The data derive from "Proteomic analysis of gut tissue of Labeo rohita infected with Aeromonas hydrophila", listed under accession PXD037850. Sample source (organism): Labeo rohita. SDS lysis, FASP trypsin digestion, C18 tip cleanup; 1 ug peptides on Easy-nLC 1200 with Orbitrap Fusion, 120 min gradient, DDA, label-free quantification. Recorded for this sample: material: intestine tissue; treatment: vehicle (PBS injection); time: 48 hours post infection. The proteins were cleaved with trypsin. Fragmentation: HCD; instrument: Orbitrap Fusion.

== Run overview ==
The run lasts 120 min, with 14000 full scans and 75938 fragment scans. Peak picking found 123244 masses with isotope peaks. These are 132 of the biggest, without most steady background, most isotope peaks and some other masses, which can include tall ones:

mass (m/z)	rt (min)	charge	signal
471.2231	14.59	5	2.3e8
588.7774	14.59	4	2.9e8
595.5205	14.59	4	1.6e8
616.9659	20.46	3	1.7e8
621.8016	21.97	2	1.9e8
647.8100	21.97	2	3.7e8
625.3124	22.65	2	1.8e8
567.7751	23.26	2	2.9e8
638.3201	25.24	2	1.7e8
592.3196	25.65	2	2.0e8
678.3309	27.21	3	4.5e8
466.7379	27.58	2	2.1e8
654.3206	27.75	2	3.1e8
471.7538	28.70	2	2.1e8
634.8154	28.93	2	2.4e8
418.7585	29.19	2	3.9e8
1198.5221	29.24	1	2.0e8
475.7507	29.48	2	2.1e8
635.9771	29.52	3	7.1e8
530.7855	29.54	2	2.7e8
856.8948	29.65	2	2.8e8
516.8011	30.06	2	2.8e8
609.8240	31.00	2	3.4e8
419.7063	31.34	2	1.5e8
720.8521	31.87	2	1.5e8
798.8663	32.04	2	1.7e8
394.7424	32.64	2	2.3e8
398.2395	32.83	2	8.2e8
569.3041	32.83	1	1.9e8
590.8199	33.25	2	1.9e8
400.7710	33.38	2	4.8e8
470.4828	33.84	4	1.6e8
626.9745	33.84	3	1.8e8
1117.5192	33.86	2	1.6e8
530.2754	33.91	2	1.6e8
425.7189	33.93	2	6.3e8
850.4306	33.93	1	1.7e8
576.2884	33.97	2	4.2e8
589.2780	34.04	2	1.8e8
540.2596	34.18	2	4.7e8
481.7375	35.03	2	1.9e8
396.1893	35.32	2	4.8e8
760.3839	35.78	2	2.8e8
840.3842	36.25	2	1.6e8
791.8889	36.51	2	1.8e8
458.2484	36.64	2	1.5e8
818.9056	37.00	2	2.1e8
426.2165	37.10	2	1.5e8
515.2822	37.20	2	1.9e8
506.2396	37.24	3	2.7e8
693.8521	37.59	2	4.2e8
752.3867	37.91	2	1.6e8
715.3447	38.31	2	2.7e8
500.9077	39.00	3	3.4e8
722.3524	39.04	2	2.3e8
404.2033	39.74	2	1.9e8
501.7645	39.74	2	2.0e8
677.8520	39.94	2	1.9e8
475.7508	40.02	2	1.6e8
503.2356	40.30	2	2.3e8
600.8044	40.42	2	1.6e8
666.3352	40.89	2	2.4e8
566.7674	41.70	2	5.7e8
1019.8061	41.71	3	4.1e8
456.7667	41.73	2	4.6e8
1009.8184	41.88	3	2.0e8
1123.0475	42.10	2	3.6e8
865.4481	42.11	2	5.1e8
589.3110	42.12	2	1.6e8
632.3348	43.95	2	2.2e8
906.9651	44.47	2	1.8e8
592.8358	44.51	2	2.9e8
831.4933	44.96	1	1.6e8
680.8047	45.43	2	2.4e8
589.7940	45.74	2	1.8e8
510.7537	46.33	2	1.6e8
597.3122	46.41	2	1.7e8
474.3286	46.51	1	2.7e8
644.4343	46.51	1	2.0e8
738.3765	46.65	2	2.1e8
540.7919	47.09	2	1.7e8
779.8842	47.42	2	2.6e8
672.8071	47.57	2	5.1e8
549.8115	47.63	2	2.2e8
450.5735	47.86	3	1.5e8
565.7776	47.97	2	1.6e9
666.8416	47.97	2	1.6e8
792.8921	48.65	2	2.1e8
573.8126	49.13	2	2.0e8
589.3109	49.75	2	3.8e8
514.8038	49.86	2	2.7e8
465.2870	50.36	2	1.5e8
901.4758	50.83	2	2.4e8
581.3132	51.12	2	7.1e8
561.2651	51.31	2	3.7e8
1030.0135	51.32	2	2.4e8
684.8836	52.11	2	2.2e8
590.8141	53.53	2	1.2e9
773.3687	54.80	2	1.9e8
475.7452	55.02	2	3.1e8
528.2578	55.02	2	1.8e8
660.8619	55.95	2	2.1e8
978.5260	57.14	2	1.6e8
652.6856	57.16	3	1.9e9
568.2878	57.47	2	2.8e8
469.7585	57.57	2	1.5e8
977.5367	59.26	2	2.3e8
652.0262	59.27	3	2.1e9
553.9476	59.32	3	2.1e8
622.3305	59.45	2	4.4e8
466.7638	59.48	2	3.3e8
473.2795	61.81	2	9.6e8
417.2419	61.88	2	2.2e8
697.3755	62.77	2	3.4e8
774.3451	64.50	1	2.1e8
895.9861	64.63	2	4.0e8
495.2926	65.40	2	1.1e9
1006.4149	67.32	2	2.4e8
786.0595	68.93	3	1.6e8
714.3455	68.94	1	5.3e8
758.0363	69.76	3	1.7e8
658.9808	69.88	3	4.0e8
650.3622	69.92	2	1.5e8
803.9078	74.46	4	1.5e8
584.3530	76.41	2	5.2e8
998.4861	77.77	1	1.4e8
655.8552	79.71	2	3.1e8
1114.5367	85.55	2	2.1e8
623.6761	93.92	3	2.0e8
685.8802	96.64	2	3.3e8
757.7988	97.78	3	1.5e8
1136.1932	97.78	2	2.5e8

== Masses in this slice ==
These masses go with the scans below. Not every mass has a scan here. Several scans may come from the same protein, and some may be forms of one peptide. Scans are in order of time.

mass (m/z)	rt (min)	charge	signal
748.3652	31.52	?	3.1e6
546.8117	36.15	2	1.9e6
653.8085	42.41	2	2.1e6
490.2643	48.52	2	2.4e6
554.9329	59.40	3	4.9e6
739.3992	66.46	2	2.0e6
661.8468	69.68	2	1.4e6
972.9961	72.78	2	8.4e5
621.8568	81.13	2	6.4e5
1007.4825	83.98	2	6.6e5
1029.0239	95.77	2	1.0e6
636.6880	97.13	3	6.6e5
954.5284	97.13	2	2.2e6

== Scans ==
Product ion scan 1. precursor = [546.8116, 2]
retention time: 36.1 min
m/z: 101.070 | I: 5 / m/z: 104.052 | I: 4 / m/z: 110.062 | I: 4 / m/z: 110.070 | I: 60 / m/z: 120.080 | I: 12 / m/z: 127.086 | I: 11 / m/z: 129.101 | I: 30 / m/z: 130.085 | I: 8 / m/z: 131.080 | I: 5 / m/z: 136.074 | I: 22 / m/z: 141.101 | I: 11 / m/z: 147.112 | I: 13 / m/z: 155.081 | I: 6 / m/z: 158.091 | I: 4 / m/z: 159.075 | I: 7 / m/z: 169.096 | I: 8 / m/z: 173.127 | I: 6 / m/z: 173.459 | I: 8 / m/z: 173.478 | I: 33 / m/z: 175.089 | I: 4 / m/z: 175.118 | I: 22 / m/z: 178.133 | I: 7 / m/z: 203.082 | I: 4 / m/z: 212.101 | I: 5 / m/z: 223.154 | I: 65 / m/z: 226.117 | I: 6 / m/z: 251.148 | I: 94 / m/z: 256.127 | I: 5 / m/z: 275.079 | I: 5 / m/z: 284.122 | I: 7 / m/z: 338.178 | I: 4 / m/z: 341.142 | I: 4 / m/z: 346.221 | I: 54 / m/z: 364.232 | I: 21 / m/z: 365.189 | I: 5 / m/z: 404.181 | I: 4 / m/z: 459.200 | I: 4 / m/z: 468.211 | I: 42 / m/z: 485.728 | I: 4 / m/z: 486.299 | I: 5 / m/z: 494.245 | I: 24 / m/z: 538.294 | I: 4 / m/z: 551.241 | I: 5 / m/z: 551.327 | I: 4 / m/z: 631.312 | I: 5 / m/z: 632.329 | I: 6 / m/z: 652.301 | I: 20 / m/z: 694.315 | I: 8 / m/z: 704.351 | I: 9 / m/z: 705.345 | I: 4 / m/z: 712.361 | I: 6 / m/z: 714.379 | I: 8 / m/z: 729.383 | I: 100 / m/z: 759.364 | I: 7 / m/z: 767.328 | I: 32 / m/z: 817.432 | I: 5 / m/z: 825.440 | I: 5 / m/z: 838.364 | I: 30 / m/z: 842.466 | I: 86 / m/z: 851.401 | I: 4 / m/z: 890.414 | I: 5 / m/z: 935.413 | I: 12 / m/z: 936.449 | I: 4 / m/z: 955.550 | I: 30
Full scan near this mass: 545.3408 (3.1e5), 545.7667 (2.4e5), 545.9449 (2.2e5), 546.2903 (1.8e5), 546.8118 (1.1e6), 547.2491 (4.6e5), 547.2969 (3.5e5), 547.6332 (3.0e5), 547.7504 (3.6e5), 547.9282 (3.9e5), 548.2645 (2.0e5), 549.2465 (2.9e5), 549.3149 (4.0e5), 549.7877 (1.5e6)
Candidates: {"HLLPVETQR": "very likely"}
Matched peaks:
immonium Q 101.070
immonium H 110.070
y1-NH3 158.091
y1 175.118
a2 223.154
b2 251.148
b3-H2O 346.221
b3 364.232
parent-NH3 2+ 538.294
y5 632.329
y6-NH3 712.361
y6 729.383
y7-NH3 825.440
y7 842.466
y8 955.550
Likely also present: TGPADTFNDR (2+), giving b2 159.075, b3 256.127, y5 652.301, y6 767.328, y7 838.364, y8 935.413

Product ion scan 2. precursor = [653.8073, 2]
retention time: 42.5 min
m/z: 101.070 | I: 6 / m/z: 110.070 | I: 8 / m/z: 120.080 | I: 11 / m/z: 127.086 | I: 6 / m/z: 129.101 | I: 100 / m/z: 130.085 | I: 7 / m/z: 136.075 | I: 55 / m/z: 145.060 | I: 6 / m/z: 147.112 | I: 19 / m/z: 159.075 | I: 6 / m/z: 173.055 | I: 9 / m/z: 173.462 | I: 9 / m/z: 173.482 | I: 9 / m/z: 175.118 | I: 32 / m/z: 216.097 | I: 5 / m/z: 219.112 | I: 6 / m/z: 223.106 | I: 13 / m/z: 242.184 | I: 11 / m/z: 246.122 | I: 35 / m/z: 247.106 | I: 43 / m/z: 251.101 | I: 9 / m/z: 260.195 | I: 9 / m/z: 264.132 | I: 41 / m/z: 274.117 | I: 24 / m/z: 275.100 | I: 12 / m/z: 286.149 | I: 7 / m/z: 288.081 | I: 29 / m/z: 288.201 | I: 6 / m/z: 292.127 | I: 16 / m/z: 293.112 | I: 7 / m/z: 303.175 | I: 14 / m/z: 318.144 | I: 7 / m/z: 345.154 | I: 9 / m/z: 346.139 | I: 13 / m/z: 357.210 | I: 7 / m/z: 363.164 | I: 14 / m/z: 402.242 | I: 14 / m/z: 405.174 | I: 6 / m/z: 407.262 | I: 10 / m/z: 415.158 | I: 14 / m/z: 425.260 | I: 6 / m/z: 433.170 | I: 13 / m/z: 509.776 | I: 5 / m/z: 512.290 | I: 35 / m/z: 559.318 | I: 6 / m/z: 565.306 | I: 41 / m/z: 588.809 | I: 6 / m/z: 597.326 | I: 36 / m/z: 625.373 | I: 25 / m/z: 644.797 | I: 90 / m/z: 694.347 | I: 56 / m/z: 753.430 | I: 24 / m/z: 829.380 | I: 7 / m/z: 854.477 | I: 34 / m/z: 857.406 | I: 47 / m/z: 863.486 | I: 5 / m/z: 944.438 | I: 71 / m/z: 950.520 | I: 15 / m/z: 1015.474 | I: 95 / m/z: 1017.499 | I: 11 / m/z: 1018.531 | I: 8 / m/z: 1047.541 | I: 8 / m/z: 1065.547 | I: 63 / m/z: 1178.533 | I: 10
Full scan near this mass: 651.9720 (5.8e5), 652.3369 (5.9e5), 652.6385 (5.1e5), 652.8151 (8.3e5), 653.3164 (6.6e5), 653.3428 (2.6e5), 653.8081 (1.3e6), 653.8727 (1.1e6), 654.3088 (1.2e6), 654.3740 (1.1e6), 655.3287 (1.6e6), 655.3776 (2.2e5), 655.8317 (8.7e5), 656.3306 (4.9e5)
Candidates: {"QYASYEYVQR": "near certain"}
Matched peaks:
a1 101.070
immonium Y 136.075
AS internal 159.075
y1 175.118
SY-CO internal 223.106
SY internal 251.101
a2 264.132
b2-H2O 274.117
b2-NH3 275.100
y2-NH3 286.149
b2 292.127
YE internal 293.112
y2 303.175
b3-H2O 345.154
b3-NH3 346.139
b3 363.164
y3 402.242
b4-NH3 433.170
y4 565.306
parent-H2O 2+ 644.797
y5 694.347
y6 857.406
y7 944.438
y8 1015.474
y9 1178.533

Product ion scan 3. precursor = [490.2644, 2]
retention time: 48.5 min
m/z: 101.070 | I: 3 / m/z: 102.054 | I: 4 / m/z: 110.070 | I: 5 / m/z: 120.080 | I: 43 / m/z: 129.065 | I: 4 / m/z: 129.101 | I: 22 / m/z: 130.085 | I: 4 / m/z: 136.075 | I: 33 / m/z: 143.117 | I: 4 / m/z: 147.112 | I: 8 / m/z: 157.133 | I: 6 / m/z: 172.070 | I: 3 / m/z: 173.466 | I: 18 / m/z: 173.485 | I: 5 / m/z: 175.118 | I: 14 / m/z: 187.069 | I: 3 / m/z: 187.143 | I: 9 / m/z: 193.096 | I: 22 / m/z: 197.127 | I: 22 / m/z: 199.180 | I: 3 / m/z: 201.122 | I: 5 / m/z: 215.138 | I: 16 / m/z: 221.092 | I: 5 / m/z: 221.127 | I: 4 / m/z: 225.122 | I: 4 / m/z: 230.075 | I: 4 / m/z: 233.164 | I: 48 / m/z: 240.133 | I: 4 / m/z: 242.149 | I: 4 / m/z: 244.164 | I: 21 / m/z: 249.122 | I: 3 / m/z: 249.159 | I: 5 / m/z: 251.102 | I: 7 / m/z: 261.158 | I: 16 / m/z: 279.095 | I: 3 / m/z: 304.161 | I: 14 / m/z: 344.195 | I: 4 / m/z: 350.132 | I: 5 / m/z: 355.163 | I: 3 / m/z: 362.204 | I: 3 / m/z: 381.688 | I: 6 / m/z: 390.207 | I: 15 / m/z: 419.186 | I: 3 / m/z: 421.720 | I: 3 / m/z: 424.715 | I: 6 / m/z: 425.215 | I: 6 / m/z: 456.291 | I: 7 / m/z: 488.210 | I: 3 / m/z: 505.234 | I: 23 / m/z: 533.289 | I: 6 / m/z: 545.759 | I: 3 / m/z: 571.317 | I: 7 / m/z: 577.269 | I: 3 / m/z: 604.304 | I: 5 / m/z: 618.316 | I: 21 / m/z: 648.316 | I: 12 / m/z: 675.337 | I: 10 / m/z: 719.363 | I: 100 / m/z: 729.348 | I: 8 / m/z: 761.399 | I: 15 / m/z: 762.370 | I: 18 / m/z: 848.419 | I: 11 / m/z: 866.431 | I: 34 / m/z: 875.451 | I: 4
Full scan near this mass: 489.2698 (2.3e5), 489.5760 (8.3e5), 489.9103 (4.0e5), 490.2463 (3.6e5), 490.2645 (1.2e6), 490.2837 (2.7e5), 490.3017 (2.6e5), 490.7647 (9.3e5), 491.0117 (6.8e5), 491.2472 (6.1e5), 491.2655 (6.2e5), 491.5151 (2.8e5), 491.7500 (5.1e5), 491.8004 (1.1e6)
Candidates: {"IFTIDNTR": "near certain"}
Matched peaks:
immonium F 120.080
y1 175.118
TI-CO internal 187.143
TI-H2O internal 197.127
TI internal 215.138
FT-CO internal 221.127
DN internal 230.075
a2 233.164
FT internal 249.122
b2 261.158
b3-H2O 344.195
b3 362.204
y3 390.207
y7-H2O 2+ 424.715
y7-H2O 2+ 13C 425.215
y4-NH3 488.210
y4 505.234
y5 618.316
y6 719.363
y7-H2O 848.419
y7 866.431

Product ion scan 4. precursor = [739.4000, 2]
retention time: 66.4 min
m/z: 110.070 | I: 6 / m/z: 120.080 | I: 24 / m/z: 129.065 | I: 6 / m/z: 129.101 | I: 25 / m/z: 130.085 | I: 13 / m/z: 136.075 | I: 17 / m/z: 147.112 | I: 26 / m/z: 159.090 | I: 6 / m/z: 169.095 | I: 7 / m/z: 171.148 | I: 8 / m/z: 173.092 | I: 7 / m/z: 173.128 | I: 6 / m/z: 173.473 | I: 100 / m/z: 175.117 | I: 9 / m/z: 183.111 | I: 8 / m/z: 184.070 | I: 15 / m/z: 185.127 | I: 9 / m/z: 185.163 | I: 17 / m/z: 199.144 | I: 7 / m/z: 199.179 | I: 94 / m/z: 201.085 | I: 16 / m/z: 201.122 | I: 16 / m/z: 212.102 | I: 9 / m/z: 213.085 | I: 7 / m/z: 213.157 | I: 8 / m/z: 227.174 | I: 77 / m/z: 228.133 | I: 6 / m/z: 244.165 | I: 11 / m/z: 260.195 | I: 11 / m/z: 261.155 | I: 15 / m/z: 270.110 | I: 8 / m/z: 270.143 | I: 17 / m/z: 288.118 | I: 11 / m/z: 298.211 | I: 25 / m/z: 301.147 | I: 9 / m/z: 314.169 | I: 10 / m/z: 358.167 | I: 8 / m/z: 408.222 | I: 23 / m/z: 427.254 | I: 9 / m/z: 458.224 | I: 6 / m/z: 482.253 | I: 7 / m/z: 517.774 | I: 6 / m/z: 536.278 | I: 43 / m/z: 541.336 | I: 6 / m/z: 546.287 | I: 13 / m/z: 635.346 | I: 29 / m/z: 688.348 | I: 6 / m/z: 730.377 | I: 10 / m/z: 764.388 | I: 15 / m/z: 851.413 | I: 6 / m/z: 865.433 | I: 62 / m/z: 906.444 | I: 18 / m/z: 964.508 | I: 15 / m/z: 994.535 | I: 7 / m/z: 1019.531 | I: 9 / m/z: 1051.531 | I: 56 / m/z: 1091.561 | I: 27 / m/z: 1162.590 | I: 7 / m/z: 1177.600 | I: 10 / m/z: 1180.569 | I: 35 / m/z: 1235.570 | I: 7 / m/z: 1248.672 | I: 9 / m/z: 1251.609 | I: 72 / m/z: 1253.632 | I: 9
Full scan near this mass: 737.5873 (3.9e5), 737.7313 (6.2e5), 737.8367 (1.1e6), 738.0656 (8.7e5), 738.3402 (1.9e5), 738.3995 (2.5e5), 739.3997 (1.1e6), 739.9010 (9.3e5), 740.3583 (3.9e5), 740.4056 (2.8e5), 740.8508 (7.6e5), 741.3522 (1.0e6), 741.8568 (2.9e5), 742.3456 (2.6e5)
Candidates: {"LLAESVTEVGAFNK": "near certain"}
Matched peaks:
immonium F 120.080
GA internal 129.065
y1-H2O 129.101
y1-NH3 130.085
y1 147.112
AE-CO internal 173.092
VT-CO internal 173.128
VT-H2O internal 183.111
LA internal 185.127
a2 199.179
AE internal 201.085
VT internal 201.122
b2 227.174
VGA internal 228.133
y2 261.155
AES internal 288.118
b3 298.211
LAE internal 314.169
y3 408.222
b4 427.254
y5 536.278
y6 635.346
y7 764.388
y8 865.433
y9 964.508
y10 1051.531
y11 1180.569
y12 1251.609

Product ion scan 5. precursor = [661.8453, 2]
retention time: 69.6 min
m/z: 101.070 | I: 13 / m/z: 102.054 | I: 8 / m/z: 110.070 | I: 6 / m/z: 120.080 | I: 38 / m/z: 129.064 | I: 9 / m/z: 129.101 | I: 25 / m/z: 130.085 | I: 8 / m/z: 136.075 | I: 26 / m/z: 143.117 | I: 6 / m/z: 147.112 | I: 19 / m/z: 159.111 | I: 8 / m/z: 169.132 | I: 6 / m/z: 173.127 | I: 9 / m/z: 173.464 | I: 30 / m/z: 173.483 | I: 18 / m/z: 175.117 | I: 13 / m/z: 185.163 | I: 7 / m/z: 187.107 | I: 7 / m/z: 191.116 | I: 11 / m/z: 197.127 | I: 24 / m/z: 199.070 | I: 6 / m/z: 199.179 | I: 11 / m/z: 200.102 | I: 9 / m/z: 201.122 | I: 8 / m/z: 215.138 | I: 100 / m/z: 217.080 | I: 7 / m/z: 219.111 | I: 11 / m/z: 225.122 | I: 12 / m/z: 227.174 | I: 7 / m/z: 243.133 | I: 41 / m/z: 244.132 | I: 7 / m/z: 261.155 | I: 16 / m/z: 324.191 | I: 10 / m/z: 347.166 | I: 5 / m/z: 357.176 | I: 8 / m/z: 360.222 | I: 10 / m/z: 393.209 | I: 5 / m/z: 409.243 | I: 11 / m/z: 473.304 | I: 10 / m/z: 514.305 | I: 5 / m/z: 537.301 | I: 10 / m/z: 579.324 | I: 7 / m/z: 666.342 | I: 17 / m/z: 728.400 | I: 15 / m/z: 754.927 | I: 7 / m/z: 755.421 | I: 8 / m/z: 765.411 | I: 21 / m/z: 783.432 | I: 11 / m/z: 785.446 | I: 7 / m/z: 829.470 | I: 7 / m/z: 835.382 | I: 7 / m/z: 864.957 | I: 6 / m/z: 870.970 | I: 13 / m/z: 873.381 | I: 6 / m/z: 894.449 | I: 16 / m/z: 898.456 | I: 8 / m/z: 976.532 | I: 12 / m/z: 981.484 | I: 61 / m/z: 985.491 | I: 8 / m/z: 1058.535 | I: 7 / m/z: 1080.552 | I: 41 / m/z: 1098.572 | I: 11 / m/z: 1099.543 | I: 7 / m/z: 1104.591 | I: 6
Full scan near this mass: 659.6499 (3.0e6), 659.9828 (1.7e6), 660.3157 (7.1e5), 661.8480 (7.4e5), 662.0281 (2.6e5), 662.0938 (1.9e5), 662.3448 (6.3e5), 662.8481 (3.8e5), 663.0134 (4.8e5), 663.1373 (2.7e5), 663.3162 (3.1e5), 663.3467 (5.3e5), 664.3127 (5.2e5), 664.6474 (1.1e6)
Candidates: {"EIVSEVEQYVK": "near certain"}
Matched peaks:
immonium Q 101.070
a1 102.054
y1-H2O 129.101
y1-NH3 130.085
immonium Y 136.075
y1 147.112
VS-CO internal 159.111
VS internal 187.107
SE-H2O internal 199.070
a2 215.138
SE internal 217.080
b2-H2O 225.122
b2 243.133
b3-H2O 324.191
VEQ internal 357.176
y3 409.243
y4 537.301
y5 666.342
y6 765.411
y7 894.449
y8 981.484
y9 1080.552

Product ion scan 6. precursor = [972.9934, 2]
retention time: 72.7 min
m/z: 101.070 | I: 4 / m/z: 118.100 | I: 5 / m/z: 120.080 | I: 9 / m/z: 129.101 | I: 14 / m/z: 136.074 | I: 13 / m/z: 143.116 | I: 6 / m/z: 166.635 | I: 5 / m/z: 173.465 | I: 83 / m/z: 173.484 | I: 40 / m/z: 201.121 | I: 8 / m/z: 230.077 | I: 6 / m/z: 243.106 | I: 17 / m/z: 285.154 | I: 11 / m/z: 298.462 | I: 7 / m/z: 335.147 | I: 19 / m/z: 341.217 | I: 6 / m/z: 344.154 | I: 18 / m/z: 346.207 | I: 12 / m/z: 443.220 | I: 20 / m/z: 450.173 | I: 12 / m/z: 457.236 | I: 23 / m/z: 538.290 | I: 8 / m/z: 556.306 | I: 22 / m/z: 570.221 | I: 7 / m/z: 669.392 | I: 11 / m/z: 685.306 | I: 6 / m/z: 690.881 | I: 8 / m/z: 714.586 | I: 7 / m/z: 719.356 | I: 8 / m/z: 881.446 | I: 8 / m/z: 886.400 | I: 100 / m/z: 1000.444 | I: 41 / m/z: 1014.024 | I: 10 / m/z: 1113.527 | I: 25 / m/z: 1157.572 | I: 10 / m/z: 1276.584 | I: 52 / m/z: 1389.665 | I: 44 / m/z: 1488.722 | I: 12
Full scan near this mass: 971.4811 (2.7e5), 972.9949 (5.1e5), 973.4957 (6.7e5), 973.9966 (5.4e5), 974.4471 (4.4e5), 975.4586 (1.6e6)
Candidates: {"ITNQVIYLNPPIEDC[+57.0215]R": "near certain"}
Matched peaks:
immonium Q 101.070
immonium Y 136.074
NQ internal 243.106
y2 335.147
QVI internal 341.217
TNQ internal 344.154
TNQV internal 443.220
y3 450.173
b4 457.236
b5-H2O 538.290
b5 556.306
b6 669.392
y7 886.400
y8 1000.444
y9 1113.527
y10 1276.584
y11 1389.665

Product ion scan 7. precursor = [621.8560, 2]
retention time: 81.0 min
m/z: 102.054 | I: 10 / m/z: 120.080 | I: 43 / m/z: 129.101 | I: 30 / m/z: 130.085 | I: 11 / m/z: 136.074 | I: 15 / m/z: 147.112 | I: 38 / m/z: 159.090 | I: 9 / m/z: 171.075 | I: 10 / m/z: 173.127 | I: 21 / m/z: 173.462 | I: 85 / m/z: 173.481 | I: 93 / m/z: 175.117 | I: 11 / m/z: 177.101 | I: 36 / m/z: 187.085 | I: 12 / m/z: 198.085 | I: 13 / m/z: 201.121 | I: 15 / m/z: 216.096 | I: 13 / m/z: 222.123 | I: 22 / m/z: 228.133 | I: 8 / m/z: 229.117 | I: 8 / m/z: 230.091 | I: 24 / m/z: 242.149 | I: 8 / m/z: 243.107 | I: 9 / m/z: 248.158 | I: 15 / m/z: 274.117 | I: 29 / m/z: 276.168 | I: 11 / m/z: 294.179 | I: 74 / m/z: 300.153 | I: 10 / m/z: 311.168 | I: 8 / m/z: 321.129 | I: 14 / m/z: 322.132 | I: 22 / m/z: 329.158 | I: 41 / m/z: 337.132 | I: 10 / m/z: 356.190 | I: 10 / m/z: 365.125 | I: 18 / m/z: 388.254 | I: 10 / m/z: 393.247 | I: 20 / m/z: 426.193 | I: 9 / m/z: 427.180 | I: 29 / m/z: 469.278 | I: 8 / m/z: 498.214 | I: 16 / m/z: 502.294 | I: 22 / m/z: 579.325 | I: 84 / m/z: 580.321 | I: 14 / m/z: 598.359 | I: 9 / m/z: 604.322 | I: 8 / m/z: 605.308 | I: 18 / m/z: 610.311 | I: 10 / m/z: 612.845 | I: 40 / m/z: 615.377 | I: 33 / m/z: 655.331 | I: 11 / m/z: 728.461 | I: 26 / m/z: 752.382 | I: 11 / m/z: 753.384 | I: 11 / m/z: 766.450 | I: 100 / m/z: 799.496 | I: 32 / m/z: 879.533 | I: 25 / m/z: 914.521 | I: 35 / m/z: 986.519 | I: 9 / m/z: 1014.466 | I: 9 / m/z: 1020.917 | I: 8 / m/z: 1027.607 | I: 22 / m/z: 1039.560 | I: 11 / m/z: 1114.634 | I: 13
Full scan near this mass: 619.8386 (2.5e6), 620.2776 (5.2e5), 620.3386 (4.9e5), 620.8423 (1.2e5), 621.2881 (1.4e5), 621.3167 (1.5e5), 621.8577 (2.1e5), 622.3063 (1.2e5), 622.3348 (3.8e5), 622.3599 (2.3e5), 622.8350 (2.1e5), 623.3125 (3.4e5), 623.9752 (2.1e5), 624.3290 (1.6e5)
Candidates: {"QSLDALLNQLK": "near certain"}
Matched peaks:
y1-H2O 129.101
y1-NH3 130.085
y1 147.112
b2-H2O 198.085
b2 216.096
LDA internal 300.153
b3-H2O 311.168
LNQ internal 356.190
y3 388.254
b4-H2O 426.193
b4-NH3 427.180
b5-NH3 498.214
y4 502.294
b6-H2O 610.311
parent-H2O 2+ 612.845
y5 615.377
y6 728.461
y7 799.496
y8 914.521
y9 1027.607
y10 1114.634

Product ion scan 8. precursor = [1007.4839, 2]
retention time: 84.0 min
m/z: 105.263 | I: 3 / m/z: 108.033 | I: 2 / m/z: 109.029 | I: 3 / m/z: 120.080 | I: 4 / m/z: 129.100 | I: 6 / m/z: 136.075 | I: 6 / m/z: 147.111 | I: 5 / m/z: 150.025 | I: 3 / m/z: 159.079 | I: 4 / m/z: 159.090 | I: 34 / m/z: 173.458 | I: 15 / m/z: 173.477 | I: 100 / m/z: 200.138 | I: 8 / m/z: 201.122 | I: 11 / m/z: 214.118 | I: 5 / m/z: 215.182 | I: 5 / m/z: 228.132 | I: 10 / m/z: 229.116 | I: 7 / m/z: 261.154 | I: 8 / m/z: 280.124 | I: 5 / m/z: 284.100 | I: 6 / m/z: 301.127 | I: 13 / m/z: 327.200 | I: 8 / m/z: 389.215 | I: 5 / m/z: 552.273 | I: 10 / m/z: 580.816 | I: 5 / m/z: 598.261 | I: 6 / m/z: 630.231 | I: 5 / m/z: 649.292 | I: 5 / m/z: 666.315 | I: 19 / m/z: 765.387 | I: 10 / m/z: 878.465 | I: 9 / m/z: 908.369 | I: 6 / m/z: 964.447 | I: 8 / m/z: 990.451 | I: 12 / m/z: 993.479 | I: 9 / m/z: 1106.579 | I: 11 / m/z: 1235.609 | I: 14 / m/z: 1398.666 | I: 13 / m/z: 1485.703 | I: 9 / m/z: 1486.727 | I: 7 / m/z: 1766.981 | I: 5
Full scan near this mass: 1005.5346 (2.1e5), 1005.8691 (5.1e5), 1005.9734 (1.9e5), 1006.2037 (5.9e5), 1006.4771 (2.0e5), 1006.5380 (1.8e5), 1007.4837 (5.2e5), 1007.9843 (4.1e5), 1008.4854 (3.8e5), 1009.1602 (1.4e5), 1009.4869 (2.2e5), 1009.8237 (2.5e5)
Candidates: {"EVWNSYELDLVNYQNK": "near certain"}
Matched peaks:
y1-H2O 129.100
immonium Y 136.075
y1 147.111
immonium W 159.090
a2 201.122
VN internal 214.118
b2 229.116
y2 261.154
WN internal 301.127
LVN internal 327.200
y3 389.215
y4 552.273
b5-H2O 598.261
y5-NH3 649.292
y5 666.315
y6 765.387
y7 878.465
b7 908.369
y8 993.479
y9 1106.579
y10 1235.609
y11 1398.666
y12 1485.703

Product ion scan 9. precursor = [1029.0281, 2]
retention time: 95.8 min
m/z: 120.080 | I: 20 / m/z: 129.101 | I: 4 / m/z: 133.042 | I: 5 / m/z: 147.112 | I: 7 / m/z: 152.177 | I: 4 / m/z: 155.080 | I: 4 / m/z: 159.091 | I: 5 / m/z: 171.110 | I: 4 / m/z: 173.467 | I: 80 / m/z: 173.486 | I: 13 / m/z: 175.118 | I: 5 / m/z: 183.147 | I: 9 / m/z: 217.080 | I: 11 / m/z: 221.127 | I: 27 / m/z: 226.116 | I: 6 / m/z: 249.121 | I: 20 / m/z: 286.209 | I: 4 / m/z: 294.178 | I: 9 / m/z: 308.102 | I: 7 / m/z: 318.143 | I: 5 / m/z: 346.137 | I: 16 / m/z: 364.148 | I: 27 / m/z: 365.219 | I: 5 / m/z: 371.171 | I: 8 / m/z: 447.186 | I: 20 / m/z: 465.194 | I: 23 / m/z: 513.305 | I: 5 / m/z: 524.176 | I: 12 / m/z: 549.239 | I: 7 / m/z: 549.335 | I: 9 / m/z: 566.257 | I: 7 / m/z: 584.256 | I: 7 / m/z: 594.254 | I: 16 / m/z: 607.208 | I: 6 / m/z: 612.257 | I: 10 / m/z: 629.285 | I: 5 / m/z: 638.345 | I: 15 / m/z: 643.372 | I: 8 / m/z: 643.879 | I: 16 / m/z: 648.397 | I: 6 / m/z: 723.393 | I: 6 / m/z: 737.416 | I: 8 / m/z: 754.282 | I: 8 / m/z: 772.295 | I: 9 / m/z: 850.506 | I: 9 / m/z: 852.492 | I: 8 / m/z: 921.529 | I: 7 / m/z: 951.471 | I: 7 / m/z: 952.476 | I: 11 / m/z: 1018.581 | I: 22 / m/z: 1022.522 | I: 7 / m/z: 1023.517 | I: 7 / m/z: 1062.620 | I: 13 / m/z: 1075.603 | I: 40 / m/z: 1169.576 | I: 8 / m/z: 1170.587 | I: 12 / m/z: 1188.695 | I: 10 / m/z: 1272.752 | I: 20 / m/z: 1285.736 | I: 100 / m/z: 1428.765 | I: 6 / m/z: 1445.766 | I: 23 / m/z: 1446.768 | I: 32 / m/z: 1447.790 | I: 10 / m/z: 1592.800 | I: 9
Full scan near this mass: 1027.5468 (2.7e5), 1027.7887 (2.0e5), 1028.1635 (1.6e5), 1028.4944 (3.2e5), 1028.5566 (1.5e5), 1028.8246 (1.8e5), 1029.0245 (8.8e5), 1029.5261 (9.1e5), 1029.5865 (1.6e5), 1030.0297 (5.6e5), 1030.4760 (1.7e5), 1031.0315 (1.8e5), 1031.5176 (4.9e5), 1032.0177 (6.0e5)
Candidates: {"TFDTFC[+57.0215]PLGPALVTTAAFK": "near certain"}
Matched peaks:
immonium F 120.080
y1-H2O 129.101
immonium C(cam) 133.042
y1 147.112
GP internal 155.080
LG internal 171.110
DT internal 217.080
a2 221.127
GPA internal 226.116
b2 249.121
y2 294.178
FC[+57.0215] internal 308.102
b3-H2O 346.137
b3 364.148
y3 365.219
C[+57.0215]PL internal 371.171
b4-H2O 447.186
b4 465.194
DTFC[+57.0215] internal 524.176
PLGPAL internal 549.335
b5-H2O 594.254
b5 612.257
y6 638.345
y13 2+ 643.372
y14 2+ 723.393
y7 737.416
b6-H2O 754.282
b6 772.295
y8 850.506
y9 921.529
y10 1018.581
y11 1075.603
y12 1188.695
y13 1285.736
y14-NH3 1428.765
y14 1445.766
y14 13C 1446.768

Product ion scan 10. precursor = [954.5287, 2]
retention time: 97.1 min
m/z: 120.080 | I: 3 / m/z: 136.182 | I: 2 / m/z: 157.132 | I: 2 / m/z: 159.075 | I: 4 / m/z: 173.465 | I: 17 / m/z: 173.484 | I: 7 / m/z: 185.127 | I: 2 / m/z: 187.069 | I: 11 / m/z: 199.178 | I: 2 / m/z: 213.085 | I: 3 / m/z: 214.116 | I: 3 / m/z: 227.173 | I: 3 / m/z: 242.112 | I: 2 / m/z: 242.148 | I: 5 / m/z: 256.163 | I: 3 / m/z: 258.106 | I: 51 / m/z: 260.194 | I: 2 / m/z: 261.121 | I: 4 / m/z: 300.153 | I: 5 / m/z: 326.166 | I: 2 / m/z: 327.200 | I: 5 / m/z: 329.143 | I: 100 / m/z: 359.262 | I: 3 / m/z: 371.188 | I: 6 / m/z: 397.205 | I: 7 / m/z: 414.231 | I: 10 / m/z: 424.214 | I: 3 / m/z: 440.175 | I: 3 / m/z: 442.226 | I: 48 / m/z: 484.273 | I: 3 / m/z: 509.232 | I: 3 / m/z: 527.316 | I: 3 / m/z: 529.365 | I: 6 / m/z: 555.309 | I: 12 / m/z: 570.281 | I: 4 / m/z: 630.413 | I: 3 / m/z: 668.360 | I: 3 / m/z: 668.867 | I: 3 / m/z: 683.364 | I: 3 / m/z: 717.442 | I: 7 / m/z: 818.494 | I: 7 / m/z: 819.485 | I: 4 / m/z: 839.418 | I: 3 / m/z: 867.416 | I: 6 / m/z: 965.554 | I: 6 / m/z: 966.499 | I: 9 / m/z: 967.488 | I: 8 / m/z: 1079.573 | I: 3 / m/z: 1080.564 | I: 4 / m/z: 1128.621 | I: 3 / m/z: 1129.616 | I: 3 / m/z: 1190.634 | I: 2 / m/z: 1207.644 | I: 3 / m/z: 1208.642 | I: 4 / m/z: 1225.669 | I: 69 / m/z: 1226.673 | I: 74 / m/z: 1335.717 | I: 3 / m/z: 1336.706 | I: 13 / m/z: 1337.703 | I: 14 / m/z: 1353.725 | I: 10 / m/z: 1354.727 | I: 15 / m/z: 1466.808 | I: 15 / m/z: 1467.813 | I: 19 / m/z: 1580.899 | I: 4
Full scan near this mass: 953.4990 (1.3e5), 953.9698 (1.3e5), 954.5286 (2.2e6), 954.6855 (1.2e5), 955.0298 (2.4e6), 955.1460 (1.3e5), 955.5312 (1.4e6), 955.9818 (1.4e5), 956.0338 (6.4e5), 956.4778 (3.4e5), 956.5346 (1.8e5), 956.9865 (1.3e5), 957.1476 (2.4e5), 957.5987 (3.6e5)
Candidates: {"DAAAILQPYFTSTGLVIK": "near certain"}
Matched peaks:
immonium F 120.080
AI-CO internal 157.132
a2 159.075
AI internal 185.127
b2 187.069
IL-CO internal 199.178
AAA internal 214.116
IL internal 227.173
LQ internal 242.148
AAI internal 256.163
b3 258.106
y2 260.194
PY internal 261.121
AAAI internal 327.200
b4 329.143
y3 359.262
a5 414.231
b5-H2O 424.214
b5 442.226
PYFT internal 509.232
a6 527.316
y5 529.365
b6 555.309
y6 630.413
y12-H2O 2+ 668.360
y12-H2O 2+ 13C 668.867
b7 683.364
y7 717.442
y8 818.494
y9 965.554
y10 1128.621
y10 13C 1129.616
y11-NH3 1208.642
y11 1225.669
y11 13C 1226.673
y12-H2O 1335.717
y12-NH3 1336.706
y12-NH3 13C 1337.703
y12 1353.725
y12 13C 1354.727
y13 1466.808
y13 13C 1467.813

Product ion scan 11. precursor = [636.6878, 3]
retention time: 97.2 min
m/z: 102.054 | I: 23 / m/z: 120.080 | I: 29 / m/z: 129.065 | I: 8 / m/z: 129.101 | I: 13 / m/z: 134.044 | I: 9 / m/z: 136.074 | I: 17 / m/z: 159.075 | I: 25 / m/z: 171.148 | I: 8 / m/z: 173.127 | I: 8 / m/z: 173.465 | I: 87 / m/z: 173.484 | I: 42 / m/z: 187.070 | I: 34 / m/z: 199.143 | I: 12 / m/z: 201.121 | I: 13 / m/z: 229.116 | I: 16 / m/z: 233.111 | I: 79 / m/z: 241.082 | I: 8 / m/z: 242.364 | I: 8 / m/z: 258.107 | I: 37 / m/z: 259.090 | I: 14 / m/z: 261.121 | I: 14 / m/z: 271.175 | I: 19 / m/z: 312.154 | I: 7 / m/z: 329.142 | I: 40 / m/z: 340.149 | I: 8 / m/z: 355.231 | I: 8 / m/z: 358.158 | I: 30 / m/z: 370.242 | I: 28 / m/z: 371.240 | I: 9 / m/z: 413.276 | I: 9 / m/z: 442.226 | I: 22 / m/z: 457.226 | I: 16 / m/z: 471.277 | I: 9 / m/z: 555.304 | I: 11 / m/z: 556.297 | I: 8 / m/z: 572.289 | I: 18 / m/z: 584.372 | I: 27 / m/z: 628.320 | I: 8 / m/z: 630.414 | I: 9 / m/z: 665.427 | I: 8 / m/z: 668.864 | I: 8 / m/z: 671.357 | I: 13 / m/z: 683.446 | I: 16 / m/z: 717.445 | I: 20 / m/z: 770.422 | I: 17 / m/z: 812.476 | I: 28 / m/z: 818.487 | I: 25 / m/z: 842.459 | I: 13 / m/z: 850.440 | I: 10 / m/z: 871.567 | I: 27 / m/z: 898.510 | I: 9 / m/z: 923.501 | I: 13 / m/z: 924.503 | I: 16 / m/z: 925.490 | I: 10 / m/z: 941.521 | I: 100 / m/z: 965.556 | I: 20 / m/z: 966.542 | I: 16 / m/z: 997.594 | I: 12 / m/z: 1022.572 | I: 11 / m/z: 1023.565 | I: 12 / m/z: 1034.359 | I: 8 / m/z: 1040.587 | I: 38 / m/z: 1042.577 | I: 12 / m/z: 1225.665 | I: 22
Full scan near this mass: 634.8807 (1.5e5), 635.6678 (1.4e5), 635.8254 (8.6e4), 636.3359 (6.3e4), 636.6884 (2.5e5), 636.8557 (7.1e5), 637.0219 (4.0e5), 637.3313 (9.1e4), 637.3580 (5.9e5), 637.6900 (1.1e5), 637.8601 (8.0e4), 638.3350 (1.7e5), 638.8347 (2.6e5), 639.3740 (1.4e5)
Same neutral mass as scan 10, in a different charge state and at about the same time. The peaks in common include that scan's b4, b5, b6, y6, y7, y8, y9 and y11.
Candidates: {"DAAAILQPYFTSTGLVIK": "near certain"}
Matched peaks:
immonium F 120.080
y1-H2O 129.101
immonium Y 136.074
a2 159.075
b2 187.070
b3 258.107
b4 329.142
ILQ internal 355.231
b5 442.226
b6 555.304
y10-NH3 2+ 556.297
y6 630.414
y7 717.445
y8 818.487
y9 965.556
y11 1225.665

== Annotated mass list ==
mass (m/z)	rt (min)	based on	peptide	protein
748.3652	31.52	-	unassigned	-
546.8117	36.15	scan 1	HLLPVETQR	Cytoplasmic dynein 1 heavy chain 1 (A0A498LJD8)
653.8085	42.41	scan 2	QYASYEYVQR	Cytoplasmic dynein 1 heavy chain 1 (A0A498LJD8)
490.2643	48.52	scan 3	IFTIDNTR	Cytoplasmic dynein 1 heavy chain 1 (A0A498LJD8)
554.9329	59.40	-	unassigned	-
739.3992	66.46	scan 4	LLAESVTEVGAFNK	Cytoplasmic dynein 1 heavy chain 1 (A0A498LJD8)
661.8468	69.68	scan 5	EIVSEVEQYVK	Cytoplasmic dynein 1 heavy chain 1 (A0A498LJD8)
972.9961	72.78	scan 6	ITNQVIYLNPPIEDC[+57.0215]R	Cytoplasmic dynein 1 heavy chain 1 (A0A498LJD8)
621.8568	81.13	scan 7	QSLDALLNQLK	Cytoplasmic dynein 1 heavy chain 1 (A0A498LJD8)
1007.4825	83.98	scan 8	EVWNSYELDLVNYQNK	Cytoplasmic dynein 1 heavy chain 1 (A0A498LJD8)
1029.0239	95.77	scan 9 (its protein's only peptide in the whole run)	TFDTFC[+57.0215]PLGPALVTTAAFK	Fumarylacetoacetate hydrolase domain-containing protein 2 (A0ABQ8MF24) (rests on one peptide)
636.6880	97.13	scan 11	DAAAILQPYFTSTGLVIK	Cytoplasmic dynein 1 heavy chain 1 (A0A498LJD8)
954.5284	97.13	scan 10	DAAAILQPYFTSTGLVIK	Cytoplasmic dynein 1 heavy chain 1 (A0A498LJD8)

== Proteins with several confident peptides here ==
- Scans 1, 2, 3, 4, 5, 6, 7, 8, 10 and 11: 9 peptides of Cytoplasmic dynein 1 heavy chain 1 (ROHU_035598, A0A498LJD8). These scans cover residues 716-723, 951-966, 1029-1039, 1348-1358, 1366-1375, 1455-1470, 1546-1554, 1703-1716 and 2404-2421 of its 3352 residues.